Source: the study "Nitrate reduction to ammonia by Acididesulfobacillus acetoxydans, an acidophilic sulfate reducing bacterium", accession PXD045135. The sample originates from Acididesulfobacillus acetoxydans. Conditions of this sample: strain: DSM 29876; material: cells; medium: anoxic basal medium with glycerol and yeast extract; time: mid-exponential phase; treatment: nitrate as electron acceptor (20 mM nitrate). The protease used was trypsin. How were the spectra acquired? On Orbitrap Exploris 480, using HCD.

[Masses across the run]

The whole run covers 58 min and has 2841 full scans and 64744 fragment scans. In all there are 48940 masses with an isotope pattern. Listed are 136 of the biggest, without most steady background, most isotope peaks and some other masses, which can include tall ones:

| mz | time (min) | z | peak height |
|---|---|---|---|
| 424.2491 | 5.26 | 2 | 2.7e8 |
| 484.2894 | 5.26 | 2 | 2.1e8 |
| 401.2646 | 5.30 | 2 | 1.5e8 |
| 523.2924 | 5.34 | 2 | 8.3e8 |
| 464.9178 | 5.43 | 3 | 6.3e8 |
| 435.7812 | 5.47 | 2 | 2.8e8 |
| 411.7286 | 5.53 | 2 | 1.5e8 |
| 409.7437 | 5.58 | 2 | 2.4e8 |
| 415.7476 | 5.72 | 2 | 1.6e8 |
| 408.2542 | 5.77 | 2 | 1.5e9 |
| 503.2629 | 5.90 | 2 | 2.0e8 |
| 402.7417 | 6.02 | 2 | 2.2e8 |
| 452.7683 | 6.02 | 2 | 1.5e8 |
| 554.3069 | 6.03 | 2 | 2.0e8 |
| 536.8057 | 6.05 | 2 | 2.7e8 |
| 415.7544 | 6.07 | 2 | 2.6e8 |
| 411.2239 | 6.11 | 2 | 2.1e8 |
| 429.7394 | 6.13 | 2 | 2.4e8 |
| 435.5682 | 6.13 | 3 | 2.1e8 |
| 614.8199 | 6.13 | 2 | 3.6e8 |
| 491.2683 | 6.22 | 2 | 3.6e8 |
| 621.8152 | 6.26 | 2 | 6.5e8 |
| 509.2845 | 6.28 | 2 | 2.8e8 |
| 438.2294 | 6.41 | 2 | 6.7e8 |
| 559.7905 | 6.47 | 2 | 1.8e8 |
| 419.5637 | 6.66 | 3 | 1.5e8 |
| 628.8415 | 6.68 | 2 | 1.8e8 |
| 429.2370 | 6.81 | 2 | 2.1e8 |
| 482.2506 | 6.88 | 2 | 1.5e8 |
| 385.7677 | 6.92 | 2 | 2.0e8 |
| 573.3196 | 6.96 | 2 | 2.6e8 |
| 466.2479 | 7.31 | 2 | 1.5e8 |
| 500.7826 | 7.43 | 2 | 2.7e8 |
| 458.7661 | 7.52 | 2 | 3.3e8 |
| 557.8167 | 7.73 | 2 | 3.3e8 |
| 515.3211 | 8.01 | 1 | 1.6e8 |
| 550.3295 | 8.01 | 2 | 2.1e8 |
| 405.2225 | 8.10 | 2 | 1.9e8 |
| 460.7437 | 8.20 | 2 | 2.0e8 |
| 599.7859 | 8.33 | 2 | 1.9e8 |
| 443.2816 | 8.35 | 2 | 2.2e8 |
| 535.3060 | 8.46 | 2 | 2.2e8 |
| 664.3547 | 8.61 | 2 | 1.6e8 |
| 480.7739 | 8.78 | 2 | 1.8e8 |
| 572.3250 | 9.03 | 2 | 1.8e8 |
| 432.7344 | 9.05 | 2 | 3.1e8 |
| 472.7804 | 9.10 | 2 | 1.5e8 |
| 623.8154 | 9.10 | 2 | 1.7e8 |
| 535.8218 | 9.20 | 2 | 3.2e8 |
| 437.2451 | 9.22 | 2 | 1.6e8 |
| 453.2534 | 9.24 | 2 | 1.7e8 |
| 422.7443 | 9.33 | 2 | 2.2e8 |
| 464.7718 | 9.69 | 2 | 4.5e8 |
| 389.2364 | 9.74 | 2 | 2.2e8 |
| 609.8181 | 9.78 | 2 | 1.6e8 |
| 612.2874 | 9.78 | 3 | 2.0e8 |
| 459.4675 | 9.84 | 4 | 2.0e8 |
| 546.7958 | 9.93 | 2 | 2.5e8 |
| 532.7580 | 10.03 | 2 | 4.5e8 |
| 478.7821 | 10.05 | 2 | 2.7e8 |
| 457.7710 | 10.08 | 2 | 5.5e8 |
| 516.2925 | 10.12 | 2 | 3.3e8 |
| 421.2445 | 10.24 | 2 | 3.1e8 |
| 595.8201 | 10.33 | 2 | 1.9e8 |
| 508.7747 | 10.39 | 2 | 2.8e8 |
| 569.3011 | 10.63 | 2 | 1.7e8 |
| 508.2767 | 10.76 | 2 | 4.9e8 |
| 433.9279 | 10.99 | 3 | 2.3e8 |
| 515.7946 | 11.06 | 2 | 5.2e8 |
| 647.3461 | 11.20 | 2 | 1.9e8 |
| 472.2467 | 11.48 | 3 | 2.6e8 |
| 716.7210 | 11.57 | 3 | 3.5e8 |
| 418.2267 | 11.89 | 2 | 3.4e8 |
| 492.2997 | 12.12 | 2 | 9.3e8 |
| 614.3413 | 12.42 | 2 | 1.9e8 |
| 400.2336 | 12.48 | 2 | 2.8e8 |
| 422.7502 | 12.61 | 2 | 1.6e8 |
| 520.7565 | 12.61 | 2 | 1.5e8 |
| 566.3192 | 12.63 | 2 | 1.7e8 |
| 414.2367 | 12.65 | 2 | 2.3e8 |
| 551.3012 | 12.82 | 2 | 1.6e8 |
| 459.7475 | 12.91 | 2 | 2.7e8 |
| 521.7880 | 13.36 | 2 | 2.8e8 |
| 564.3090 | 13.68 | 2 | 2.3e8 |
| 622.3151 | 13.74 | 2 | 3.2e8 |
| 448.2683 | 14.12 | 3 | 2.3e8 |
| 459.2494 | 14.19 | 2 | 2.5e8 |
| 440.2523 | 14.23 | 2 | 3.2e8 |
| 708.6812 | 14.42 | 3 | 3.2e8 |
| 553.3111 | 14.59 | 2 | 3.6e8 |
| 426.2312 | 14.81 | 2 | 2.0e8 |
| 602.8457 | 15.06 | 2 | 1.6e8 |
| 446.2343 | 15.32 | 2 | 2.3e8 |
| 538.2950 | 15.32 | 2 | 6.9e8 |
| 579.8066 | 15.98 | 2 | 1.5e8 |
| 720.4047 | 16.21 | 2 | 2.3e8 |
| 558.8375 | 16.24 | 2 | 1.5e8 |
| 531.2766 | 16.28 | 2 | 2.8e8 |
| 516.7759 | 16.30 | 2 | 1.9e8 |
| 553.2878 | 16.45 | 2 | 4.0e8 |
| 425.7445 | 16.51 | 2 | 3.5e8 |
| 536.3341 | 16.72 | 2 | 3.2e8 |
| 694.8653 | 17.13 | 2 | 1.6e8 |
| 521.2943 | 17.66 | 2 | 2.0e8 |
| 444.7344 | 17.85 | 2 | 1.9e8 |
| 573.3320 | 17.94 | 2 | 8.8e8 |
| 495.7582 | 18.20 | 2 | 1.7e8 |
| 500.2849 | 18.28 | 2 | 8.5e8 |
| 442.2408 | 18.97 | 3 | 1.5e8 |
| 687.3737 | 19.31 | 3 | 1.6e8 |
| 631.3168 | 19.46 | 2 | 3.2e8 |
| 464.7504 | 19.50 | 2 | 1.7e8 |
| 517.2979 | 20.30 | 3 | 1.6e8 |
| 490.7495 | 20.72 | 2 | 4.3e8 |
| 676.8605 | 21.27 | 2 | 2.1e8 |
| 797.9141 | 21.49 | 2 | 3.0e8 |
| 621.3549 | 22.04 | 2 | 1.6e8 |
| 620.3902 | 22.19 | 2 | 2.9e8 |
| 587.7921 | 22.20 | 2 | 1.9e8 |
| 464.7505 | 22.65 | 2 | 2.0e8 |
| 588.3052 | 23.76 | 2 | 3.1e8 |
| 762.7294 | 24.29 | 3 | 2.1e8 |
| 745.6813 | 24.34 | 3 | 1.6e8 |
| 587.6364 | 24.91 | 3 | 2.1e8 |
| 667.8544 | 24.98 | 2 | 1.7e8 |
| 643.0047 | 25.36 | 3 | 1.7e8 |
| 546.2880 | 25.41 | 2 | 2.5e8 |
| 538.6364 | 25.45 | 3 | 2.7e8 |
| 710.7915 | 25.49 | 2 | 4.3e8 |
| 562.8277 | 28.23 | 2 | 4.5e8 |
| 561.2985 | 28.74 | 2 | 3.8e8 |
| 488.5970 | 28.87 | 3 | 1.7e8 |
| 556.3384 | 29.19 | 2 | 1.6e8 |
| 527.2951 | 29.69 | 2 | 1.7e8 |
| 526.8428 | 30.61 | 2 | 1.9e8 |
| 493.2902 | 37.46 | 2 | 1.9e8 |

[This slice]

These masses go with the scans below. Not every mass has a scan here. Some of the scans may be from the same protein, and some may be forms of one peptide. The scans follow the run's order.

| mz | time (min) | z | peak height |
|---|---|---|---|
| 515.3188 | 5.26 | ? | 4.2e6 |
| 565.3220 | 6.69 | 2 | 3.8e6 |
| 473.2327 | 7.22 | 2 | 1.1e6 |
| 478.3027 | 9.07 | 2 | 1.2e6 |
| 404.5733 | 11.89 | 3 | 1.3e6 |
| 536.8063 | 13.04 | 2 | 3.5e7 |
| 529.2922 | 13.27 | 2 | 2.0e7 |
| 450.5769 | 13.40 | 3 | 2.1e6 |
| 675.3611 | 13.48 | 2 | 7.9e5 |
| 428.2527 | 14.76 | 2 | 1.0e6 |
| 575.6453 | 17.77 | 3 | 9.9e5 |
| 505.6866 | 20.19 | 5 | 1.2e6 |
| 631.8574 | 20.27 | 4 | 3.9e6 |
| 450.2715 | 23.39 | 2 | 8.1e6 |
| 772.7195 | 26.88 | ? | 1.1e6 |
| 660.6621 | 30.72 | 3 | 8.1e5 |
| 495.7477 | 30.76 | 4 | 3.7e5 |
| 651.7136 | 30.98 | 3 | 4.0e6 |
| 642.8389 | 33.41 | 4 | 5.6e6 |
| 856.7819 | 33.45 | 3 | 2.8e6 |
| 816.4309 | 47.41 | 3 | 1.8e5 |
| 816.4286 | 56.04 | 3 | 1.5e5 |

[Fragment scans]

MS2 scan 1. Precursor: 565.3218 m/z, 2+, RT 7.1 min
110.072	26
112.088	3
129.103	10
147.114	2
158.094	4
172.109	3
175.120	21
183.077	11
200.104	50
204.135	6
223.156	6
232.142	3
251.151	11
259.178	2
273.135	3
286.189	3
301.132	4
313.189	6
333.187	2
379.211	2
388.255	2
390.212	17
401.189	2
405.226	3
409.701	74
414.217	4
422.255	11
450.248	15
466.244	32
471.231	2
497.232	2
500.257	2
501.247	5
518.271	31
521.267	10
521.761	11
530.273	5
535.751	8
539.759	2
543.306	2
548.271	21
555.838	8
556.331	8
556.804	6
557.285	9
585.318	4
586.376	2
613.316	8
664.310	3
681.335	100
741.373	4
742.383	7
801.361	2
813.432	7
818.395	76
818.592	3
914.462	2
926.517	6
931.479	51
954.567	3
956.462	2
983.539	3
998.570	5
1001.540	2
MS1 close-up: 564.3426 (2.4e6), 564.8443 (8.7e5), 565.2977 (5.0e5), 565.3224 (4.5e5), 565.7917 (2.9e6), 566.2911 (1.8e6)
Best candidate: RTVAQADALGK (about even)
Ion assignments:
129.103	y1-H2O+
557.285	y6-NH3+
556.331	b5+
742.383	b7+
813.432	b8+
556.804	precursor-NH3++
204.135	y2+
926.517	b9+
112.088	imm R-NH3
983.539	b10+
147.114	y1+
388.255	y4+

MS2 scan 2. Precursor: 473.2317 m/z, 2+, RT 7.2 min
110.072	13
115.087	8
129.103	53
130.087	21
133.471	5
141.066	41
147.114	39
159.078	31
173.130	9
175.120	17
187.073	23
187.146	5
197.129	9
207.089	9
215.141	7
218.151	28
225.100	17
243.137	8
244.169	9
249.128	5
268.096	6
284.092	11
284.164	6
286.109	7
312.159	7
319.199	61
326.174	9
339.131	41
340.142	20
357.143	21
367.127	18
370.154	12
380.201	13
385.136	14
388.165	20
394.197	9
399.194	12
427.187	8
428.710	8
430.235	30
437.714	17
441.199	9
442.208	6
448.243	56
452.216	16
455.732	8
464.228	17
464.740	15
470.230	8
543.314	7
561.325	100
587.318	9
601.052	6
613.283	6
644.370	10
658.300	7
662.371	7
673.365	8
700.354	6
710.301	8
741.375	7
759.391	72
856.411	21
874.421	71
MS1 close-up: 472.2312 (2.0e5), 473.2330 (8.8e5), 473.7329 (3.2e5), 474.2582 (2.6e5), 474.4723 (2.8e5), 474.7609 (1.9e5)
Best candidate: ADD[Dehydrated]TLETAK (more likely than not) or ADDT[Dehydrated]LETAK (less likely)
Same sequence; the site is what is uncertain.
Ion assignments (top candidate):
561.325	y5+
759.391	y7+
874.421	y8+
319.199	y3+
448.243	y4+
129.103	y1-H2O+
147.114	y1+
159.078	a2+
430.235	y4-H2O+
218.151	y2+
187.073	b2+
130.087	y1-NH3+
357.143	a4+
856.411	y8-H2O+
367.127	b4-H2O+
437.714	y8++
464.228	precursor-H2O++
385.136	b4+
380.201	y7++
284.092	b3+
644.370	y6-H2O+
197.129	int TL-H2O
441.199	int D[Dehydrated]TLE
710.301	b7-H2O+
428.710	y8-H2O++
243.137	int LE
427.187	int DD[Dehydrated]TL
662.371	y6+
312.159	int D[Dehydrated]TL
543.314	y5-H2O+
215.141	int TL
741.375	y7-H2O+
187.146	int TL-CO

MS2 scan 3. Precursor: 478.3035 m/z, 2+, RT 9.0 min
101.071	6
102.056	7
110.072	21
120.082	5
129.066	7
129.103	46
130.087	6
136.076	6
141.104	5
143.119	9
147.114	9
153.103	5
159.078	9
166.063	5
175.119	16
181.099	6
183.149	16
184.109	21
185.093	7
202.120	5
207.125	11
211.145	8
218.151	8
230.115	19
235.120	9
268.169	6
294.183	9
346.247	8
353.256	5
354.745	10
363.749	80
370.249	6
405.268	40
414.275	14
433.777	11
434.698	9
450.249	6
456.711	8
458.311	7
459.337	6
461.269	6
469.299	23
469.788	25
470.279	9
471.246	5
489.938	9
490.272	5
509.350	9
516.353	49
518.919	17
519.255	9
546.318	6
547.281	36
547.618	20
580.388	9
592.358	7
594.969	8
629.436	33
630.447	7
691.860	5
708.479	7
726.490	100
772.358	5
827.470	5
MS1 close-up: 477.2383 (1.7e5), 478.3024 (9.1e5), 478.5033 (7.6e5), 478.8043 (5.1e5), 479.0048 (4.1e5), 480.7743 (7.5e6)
Best candidate: AGTPLGLKAK (almost certain)
Ion assignments:
726.490	y7+
363.749	y7++
516.353	y5+
129.103	y1-H2O+
405.268	y8-H2O++
629.436	y6+
469.788	precursor-NH3++
469.299	precursor-H2O++
230.115	b3+
183.149	int PL-CO
414.275	y8++
433.777	y9-H2O++
147.114	y1+
580.388	int PLGLKA
509.350	int PLGLK
159.078	int GT
218.151	y2+
346.247	y3+
211.145	int PL
129.066	b2+
370.249	int GLKA
101.071	a2+
130.087	y1-NH3+
268.169	int PLG
202.120	a3+

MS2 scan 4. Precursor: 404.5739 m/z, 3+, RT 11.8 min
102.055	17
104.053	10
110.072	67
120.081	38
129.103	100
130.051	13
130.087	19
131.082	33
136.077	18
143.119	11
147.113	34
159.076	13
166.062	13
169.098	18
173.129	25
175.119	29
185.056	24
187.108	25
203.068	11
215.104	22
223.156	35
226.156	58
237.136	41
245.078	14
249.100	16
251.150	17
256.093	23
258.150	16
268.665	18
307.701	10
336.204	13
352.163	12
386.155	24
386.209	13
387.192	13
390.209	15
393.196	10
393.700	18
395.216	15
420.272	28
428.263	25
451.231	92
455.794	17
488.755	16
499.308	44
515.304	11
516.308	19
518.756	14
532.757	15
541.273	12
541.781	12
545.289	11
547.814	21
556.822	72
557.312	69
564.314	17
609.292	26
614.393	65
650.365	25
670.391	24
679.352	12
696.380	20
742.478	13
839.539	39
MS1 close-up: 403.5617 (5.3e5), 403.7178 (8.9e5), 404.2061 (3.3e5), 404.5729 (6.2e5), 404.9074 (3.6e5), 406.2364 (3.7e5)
Best candidate: VDSAPKPIKEK (almost certain)
Ion assignments:
129.103	y1-H2O+
556.822	y10++
614.393	y5+
499.308	y9++
839.539	y7+
147.113	y1+
420.272	y7++
187.108	a2+
215.104	b2+
547.814	y10-H2O++
130.087	y1-NH3+
102.055	imm E
455.794	y8++
258.150	y2-H2O+
742.478	y6+
307.701	y5++

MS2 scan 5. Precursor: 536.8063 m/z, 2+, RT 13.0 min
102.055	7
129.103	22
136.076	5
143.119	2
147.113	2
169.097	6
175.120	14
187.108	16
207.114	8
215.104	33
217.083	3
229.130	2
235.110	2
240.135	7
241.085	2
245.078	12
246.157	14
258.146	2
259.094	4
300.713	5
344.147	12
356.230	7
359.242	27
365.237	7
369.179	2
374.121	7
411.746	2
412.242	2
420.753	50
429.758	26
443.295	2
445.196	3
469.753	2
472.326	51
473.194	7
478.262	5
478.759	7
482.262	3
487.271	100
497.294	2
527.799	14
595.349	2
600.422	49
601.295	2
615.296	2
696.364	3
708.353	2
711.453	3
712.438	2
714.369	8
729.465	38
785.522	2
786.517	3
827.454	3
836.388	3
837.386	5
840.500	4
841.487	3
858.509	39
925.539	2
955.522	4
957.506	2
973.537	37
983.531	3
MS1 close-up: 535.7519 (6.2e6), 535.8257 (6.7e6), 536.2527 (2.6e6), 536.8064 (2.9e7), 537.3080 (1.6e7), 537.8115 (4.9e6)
Best candidate: VDEEKLLAR (almost certain)
Ion assignments:
487.271	y8++
472.326	y4+
420.753	y7-H2O++
600.422	y5+
858.509	y7+
729.465	y6+
973.537	y8+
215.104	b2+
359.242	y3+
429.758	y7++
187.108	a2+
527.799	precursor-H2O++
175.120	y1+
246.157	y2+
245.078	int DE
344.147	b3+
714.369	b6+
356.230	y6-H2O++
478.759	y8-NH3++
473.194	b4+
240.135	int EK-H2O
374.121	int DEE
365.237	y6++
102.055	imm E
478.262	y8-H2O++
300.713	y5++
955.522	y8-H2O+
840.500	y7-H2O+
259.094	int EE
711.453	y6-H2O+
217.083	int DE-CO
445.196	a4+
696.364	b6-H2O+
841.487	y7-NH3+
827.454	b7+
241.085	int EE-H2O
712.438	y6-NH3+
229.130	y2-NH3+
258.146	int EK

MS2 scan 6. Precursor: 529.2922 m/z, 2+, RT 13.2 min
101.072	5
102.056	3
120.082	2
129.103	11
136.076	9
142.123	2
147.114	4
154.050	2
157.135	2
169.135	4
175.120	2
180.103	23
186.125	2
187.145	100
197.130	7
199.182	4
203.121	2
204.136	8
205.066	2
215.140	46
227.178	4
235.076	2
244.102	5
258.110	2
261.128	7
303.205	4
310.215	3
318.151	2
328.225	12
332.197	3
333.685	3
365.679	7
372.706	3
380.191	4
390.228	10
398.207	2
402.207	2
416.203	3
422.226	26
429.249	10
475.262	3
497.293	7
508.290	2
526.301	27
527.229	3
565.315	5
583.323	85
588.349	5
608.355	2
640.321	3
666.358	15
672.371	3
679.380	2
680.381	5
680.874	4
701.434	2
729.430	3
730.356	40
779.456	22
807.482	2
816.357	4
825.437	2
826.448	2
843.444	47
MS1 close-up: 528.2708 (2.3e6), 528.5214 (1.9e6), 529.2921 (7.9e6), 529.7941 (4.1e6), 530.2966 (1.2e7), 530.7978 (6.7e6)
Best candidate: TILM[Oxidation]GPPGAGK (almost certain)
Ion assignments:
187.145	a2+
583.323	y7+
843.444	y9+
215.140	b2+
730.356	y8+
526.301	y6+
422.226	y9++
666.358	y8-CH4SO+
328.225	b3+
129.103	y1-H2O+
390.228	y9-CH4SO++
429.249	y5+
204.136	y2+
261.128	int LM[Oxidation]
197.130	b2-H2O+
497.293	precursor-CH4SO++
199.182	int IL-CO
147.114	y1+
227.178	int IL
475.262	b4+
310.215	b3-H2O+
332.197	y4+
186.125	y2-H2O+
205.066	int M[Oxidation]G
318.151	int LM[Oxidation]G

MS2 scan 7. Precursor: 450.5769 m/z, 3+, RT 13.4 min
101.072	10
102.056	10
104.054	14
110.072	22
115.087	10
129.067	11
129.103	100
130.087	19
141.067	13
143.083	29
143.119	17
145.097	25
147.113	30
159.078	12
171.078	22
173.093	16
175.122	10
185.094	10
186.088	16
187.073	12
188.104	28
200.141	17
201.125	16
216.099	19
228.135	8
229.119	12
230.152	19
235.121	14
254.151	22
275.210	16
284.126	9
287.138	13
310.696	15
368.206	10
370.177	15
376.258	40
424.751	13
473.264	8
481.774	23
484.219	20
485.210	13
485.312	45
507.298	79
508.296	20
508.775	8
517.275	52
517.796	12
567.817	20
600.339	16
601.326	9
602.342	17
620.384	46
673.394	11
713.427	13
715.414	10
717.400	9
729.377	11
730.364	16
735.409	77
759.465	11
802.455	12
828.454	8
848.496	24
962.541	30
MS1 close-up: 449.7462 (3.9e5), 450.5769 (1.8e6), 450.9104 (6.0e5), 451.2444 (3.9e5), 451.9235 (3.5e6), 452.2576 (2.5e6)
Best candidate: NTTANIDIMTKK (almost certain)
Ion assignments:
129.103	y1-H2O+
507.298	y4+
735.409	y6+
620.384	y5+
376.258	y3+
962.541	y8+
147.113	y1+
188.104	a2+
145.097	int TA-CO
848.496	y7+
481.774	y8++
254.151	y4++
484.219	b5-H2O+
567.817	y10++
130.087	y1-NH3+
230.152	int TK
216.099	b2+
200.141	int NI-CO
186.088	int AN
201.125	int ID-CO
173.093	int TA
275.210	y2+
370.177	b4-H2O+
310.696	y5++
104.054	imm M
424.751	y7++
287.138	int TAN
229.119	int ID
368.206	y6++
717.400	y6-H2O+
228.135	int NI
508.775	y9-NH3++
473.264	y8-NH3++

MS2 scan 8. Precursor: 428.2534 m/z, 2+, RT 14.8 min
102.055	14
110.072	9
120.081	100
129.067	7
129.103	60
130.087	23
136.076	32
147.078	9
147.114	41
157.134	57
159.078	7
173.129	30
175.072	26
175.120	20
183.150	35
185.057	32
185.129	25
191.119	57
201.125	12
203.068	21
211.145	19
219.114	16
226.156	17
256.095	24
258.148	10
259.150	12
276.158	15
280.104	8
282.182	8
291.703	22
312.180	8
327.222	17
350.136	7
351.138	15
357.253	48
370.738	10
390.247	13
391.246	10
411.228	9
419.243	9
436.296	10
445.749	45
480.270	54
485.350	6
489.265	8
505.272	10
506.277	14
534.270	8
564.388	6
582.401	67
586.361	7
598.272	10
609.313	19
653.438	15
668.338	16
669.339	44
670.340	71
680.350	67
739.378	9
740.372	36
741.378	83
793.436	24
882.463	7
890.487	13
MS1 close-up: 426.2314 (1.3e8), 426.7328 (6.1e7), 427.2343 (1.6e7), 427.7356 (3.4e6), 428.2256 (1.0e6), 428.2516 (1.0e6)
Best candidate: DSAPKPIK (almost certain)
Ion assignments:
582.401	y5+
129.103	y1-H2O+
357.253	y3+
147.114	y1+
185.057	b2-H2O+
175.072	a2+
256.095	b3-H2O+
130.087	y1-NH3+
291.703	y5++
203.068	b2+
327.222	y6++
653.438	y6+
370.738	y7++
436.296	int PKPI
419.243	precursor-H2O++
485.350	y4+

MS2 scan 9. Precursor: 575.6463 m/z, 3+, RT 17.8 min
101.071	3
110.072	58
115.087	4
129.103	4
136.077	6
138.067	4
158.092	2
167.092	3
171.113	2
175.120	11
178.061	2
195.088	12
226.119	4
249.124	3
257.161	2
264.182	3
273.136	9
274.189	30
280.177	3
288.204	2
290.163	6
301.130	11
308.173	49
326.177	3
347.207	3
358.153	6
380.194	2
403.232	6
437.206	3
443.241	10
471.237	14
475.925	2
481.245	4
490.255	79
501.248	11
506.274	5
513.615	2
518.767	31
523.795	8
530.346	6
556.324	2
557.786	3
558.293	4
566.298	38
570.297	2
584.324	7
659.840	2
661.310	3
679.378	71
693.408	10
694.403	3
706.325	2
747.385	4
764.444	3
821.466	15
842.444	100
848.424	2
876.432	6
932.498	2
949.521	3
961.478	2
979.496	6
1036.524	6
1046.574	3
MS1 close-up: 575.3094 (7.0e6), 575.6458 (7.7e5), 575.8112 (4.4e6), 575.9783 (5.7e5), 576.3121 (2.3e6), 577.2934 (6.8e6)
Best candidate: ADLHEIPQGAYNIRK (highly likely)
Ion assignments:
110.072	imm H
821.466	y7+
693.408	y5+
523.795	y9++
530.346	y4+
136.077	imm Y
481.245	b9++
129.103	y1-H2O+
347.207	y5++
764.444	y6+
949.521	y8+
1046.574	y9+
101.071	imm Q
257.161	y4-NH3++
475.925	y12+++
932.498	y8-NH3+
961.478	b9+

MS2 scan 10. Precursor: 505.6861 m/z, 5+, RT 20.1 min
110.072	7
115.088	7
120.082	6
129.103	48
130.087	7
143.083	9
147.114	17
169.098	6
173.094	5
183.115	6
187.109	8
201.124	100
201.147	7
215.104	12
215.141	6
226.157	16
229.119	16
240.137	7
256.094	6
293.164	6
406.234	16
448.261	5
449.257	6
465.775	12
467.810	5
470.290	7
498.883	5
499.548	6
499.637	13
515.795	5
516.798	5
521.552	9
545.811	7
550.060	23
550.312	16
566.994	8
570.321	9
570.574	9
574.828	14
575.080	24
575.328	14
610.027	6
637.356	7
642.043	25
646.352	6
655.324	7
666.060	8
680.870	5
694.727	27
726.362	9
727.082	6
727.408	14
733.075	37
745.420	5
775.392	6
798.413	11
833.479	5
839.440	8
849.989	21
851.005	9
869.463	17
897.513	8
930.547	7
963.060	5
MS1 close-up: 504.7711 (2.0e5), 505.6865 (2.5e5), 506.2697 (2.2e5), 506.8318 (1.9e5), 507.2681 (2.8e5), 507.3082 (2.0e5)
Best candidate: DLVDSAPKPIKEKISKEDAEALK (highly likely)
Ion assignments:
201.124	a2+
129.103	y1-H2O+
733.075	y20+++
694.727	y19+++
642.043	y17+++
849.989	y15++
147.114	y1+
229.119	b2+
566.994	y15+++
130.087	y1-NH3+
646.352	y6+
775.392	y7+
680.870	y12++

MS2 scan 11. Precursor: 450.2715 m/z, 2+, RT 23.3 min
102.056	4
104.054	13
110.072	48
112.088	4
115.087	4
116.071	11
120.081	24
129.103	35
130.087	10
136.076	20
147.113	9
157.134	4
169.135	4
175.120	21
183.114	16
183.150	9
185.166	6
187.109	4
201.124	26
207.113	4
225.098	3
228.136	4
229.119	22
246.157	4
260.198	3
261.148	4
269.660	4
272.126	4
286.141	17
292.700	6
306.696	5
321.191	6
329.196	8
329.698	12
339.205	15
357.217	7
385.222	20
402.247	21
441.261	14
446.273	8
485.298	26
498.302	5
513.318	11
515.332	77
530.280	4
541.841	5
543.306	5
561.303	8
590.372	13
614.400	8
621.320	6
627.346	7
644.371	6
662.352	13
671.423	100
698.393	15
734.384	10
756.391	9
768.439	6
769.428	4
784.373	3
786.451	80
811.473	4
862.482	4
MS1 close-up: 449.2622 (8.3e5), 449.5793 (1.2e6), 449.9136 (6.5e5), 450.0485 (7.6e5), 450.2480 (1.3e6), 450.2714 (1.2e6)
Best candidate: LDGVLNLR (almost certain)
Ion assignments:
671.423	y6+
786.451	y7+
515.332	y4+
201.124	a2+
229.119	b2+
402.247	y3+
175.120	y1+
385.222	y3-NH3+
286.141	b3+
441.261	precursor-H2O++
614.400	y5+
768.439	y7-H2O+
272.126	int DGV
769.428	y7-NH3+
112.088	imm R-NH3
228.136	int LN

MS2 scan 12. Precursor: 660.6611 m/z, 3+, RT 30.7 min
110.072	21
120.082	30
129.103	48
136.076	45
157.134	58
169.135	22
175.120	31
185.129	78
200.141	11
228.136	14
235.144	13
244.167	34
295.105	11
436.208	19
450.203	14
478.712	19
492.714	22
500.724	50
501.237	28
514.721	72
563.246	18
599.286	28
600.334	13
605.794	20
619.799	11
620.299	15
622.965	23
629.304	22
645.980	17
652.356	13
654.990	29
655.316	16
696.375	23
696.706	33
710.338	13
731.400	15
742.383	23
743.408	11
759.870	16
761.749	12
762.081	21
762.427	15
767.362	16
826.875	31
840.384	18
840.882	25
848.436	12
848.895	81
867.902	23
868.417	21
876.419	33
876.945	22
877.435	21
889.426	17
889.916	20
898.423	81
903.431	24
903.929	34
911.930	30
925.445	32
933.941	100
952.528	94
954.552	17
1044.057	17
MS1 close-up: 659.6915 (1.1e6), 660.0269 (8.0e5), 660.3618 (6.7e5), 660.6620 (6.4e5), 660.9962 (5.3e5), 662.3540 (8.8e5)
Best candidate: LAVYNAQTEPLIQYYR with a calcium ion in place of two protons (+37.947 Da) (unlocalised) (highly likely)
Ion assignments:
933.941	y15++
952.528	y7+
848.895	y13++
898.423	y14++
185.129	b2+
157.134	a2+
136.076	imm Y
175.120	y1+
654.990	precursor-NH3+++
599.286	y14+++
501.237	y3+
840.882	y13-NH3++ M+1
622.965	y15+++
742.383	y5+
629.304	y4+
889.916	y14-NH3++
840.384	y13-NH3++
889.426	y14-H2O++
767.362	y12++
710.338	y11++

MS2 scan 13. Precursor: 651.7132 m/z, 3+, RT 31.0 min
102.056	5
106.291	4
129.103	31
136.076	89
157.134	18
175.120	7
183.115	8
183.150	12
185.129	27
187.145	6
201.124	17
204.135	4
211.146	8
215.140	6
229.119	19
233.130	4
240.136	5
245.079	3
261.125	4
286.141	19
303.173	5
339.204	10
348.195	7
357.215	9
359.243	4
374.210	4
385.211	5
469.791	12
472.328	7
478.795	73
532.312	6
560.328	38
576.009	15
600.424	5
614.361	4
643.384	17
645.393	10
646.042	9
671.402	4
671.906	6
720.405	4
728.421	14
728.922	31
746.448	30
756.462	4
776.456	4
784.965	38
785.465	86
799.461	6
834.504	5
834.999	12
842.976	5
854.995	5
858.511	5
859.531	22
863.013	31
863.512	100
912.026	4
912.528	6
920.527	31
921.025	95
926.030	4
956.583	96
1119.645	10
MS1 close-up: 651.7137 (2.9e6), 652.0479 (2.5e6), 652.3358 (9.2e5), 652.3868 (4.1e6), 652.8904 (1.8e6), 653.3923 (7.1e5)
Compared with scan 5, this peptide measures about 880.52 Da heavier. Shared peaks include scan 5's y1+, y3+, y4+, y5+ and y7+.
Best candidate: LDGVLNLRVDEEKLLAR (almost certain)
Ion assignments:
863.512	b8-H2O+
784.965	y13++
920.527	y16++
863.013	y15++
286.141	b3+
229.119	b2+
201.124	a2+
728.421	y12++
357.215	a4+
646.042	precursor-NH3+++
472.328	y4+
175.120	y1+
858.511	y7+
834.504	y14++
102.056	imm E
385.211	b4+
600.424	y5+
776.456	y13-NH3++
359.243	y3+
671.402	y11++
Likely also present: ALYPLTINLASK, 2+, precursor 652.39. Ions: b2+ 185.129, b3+ 348.195, y5+ 532.312, y7+ 746.448, y8+ 859.531, y9+ 956.583, y10+ 1119.645

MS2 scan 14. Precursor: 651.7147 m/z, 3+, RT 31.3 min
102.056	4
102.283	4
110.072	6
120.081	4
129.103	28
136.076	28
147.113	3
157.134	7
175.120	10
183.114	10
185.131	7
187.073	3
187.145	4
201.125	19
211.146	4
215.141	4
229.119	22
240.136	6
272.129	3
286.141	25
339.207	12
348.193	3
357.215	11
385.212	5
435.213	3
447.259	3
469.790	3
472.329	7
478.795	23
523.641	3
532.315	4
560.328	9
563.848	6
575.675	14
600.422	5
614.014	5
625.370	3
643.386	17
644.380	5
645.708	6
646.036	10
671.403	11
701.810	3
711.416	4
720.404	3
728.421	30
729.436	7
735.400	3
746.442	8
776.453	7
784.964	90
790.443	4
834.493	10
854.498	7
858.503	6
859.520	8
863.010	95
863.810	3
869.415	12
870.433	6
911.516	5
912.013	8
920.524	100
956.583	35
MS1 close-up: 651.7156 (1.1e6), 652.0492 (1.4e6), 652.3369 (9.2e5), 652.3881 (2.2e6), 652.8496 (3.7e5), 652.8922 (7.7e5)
The same precursor as scan 13 and at about the same time. Recurring here: scan 13's y5+, y7+, y11++, y12++, y13++, y14++, y15++ and y16++.
Best candidate: LDGVLNLRVDEEKLLAR (almost certain)
Ion assignments:
920.524	y16++
863.010	y15++
784.964	y13++
728.421	y12++
286.141	b3+
229.119	b2+
201.125	a2+
575.675	y15+++
671.403	y11++
357.215	a4+
175.120	y1+
646.036	precursor-NH3+++
834.493	y14++
912.013	y16-NH3++
472.329	y4+
854.498	b15++
776.453	y13-NH3++
858.503	y7+
645.708	precursor-H2O+++
911.516	y16-H2O++
385.212	b4+
600.422	y5+
614.014	y16+++
102.056	imm E
Likely also present: ALYPLTINLASK, 2+, precursor 652.39. Ions: y1+ 147.113, b2+ 185.131, b3+ 348.193, y5+ 532.315, y7+ 746.442, y9+ 956.583

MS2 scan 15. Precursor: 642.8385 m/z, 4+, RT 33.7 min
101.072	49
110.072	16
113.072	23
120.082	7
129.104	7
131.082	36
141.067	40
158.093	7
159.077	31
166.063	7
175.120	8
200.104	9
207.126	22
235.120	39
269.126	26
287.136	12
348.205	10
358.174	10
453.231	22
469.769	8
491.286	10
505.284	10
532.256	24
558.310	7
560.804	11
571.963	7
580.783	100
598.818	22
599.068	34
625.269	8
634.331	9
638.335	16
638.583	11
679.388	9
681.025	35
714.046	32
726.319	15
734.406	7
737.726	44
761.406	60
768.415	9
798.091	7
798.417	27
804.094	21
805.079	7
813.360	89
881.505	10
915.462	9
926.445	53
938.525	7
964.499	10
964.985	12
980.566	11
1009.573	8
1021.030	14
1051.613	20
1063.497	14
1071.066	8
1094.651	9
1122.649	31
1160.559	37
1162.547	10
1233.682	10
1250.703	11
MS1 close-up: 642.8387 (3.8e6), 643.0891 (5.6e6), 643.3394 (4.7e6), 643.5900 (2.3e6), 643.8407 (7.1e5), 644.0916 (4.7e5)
Best candidate: GTQAAVLVDRFHIPHISTGDMFR (almost certain)
Ion assignments:
580.783	y10++
813.360	y7+
761.406	y20+++
926.445	y8+
101.072	imm Q
737.726	y19+++
141.067	b2-H2O+
235.120	int PH
1160.559	y10+
131.082	a2+
681.025	y17+++
714.046	y18+++
159.077	b2+
269.126	b3-H2O+
532.256	y9++
453.231	y3+
207.126	int PH-CO
804.094	y21+++
110.072	imm H
638.335	precursor-H2O++++
1063.497	y9+
1021.030	y17++
287.136	b3+
638.583	precursor-NH3++++
348.205	int HIP
358.174	b4+
200.104	int QA
175.120	y1+
120.082	imm F
571.963	y14+++
158.093	y1-NH3+

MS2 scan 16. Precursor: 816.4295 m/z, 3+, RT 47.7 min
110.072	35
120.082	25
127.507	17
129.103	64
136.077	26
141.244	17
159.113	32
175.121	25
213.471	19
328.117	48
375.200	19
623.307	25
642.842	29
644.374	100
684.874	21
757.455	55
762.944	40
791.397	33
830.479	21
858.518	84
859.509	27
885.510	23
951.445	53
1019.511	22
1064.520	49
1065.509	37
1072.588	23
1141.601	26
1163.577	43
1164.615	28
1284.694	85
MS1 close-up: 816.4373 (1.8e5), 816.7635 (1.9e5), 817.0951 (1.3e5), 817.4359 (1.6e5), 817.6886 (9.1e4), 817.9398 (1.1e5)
Best candidate: AKEYMEAGALVPDDVTIGIVAER (highly likely)
Ion assignments:
644.374	y6+
1284.694	y12+
858.518	y8+
757.455	y7+
1064.520	b10+
328.117	int PDD
1163.577	b11+
642.842	y12++
136.077	imm Y
175.121	y1+
1072.588	y10+
375.200	y3+

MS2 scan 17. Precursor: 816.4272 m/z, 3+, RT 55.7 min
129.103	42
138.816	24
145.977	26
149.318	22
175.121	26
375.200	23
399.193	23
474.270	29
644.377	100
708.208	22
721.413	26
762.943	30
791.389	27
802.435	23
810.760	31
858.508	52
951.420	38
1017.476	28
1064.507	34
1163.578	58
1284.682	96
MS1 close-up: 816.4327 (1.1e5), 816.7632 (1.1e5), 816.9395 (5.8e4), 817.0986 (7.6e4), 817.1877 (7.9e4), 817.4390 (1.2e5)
Same precursor as scan 16, but 8 min later. Recurring here: scan 16's b10+, b11+, y1+, y3+, y6+, y8+ and y12+.
Best candidate: AKEYMEAGALVPDDVTIGIVAER (highly likely)
Ion assignments:
644.377	y6+
1284.682	y12+
1163.578	b11+
858.508	y8+
951.420	b9+
1064.507	b10+
810.760	precursor-NH3+++
474.270	y4+
175.121	y1+
375.200	y3+

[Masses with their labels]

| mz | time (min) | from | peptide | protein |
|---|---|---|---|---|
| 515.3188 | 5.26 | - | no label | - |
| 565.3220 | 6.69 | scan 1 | RTVAQADALGK (only a guess) | adk, if the peptide is right |
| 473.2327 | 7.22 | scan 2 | ADD[Dehydrated]TLETAK (site uncertain) | adk |
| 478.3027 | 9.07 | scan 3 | AGTPLGLKAK | adk |
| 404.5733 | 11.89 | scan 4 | VDSAPKPIKEK | rplL |
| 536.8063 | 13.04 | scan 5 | VDEEKLLAR | adk |
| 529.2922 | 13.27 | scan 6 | TILM[Oxidation]GPPGAGK | adk |
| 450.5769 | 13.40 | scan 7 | NTTANIDIMTKK | Conserved protein (A0A8S0WYY6) |
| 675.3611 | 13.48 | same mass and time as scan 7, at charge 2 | NTTANIDIMTKK | Conserved protein (A0A8S0WYY6) |
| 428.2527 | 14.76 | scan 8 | DSAPKPIK | rplL |
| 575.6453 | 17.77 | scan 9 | ADLHEIPQGAYNIRK | Conserved protein (A0A8S0WYY6) |
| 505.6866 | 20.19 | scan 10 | DLVDSAPKPIKEKISKEDAEALK | rplL |
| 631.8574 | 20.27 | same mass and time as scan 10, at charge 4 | DLVDSAPKPIKEKISKEDAEALK | rplL |
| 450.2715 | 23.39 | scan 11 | LDGVLNLR | adk |
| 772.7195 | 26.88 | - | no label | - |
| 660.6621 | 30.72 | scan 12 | LAVYNAQTEPLIQYYR + a calcium ion in place of two protons (+37.947 Da) (site open) | adk |
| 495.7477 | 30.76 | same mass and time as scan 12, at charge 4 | LAVYNAQTEPLIQYYR and a calcium ion in place of two protons (+37.947 Da), position not fixed by the fragments | adk |
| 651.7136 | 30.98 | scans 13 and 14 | LDGVLNLRVDEEKLLAR | adk |
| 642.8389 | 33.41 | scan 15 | GTQAAVLVDRFHIPHISTGDMFR | adk |
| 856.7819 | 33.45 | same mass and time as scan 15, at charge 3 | GTQAAVLVDRFHIPHISTGDMFR | adk |
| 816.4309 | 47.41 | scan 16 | AKEYMEAGALVPDDVTIGIVAER | adk |
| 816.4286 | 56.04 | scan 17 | AKEYMEAGALVPDDVTIGIVAER | adk |

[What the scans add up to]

- Scans 2, 3, 5, 6, 11, 12, 13, 14, 15, 16 and 17: 9 peptides of Adenylate kinase (adk, A0A8S0WEI5). These scans cover residues 3-36, 41-71, 107-123, 161-169 and 172-187 of its 216 residues. Scan 1 may belong here too.
- Scans 4, 8 and 10: 3 peptides of Large ribosomal subunit protein bL12 (rplL, A0A8S0WEH6). These scans cover residues 91-113 of its 126 residues.
- Scans 7 and 9: 2 peptides of Conserved protein (DEACI_2399, A0A8S0WYY6). These scans cover residues 14-28 and 36-47 of its 306 residues.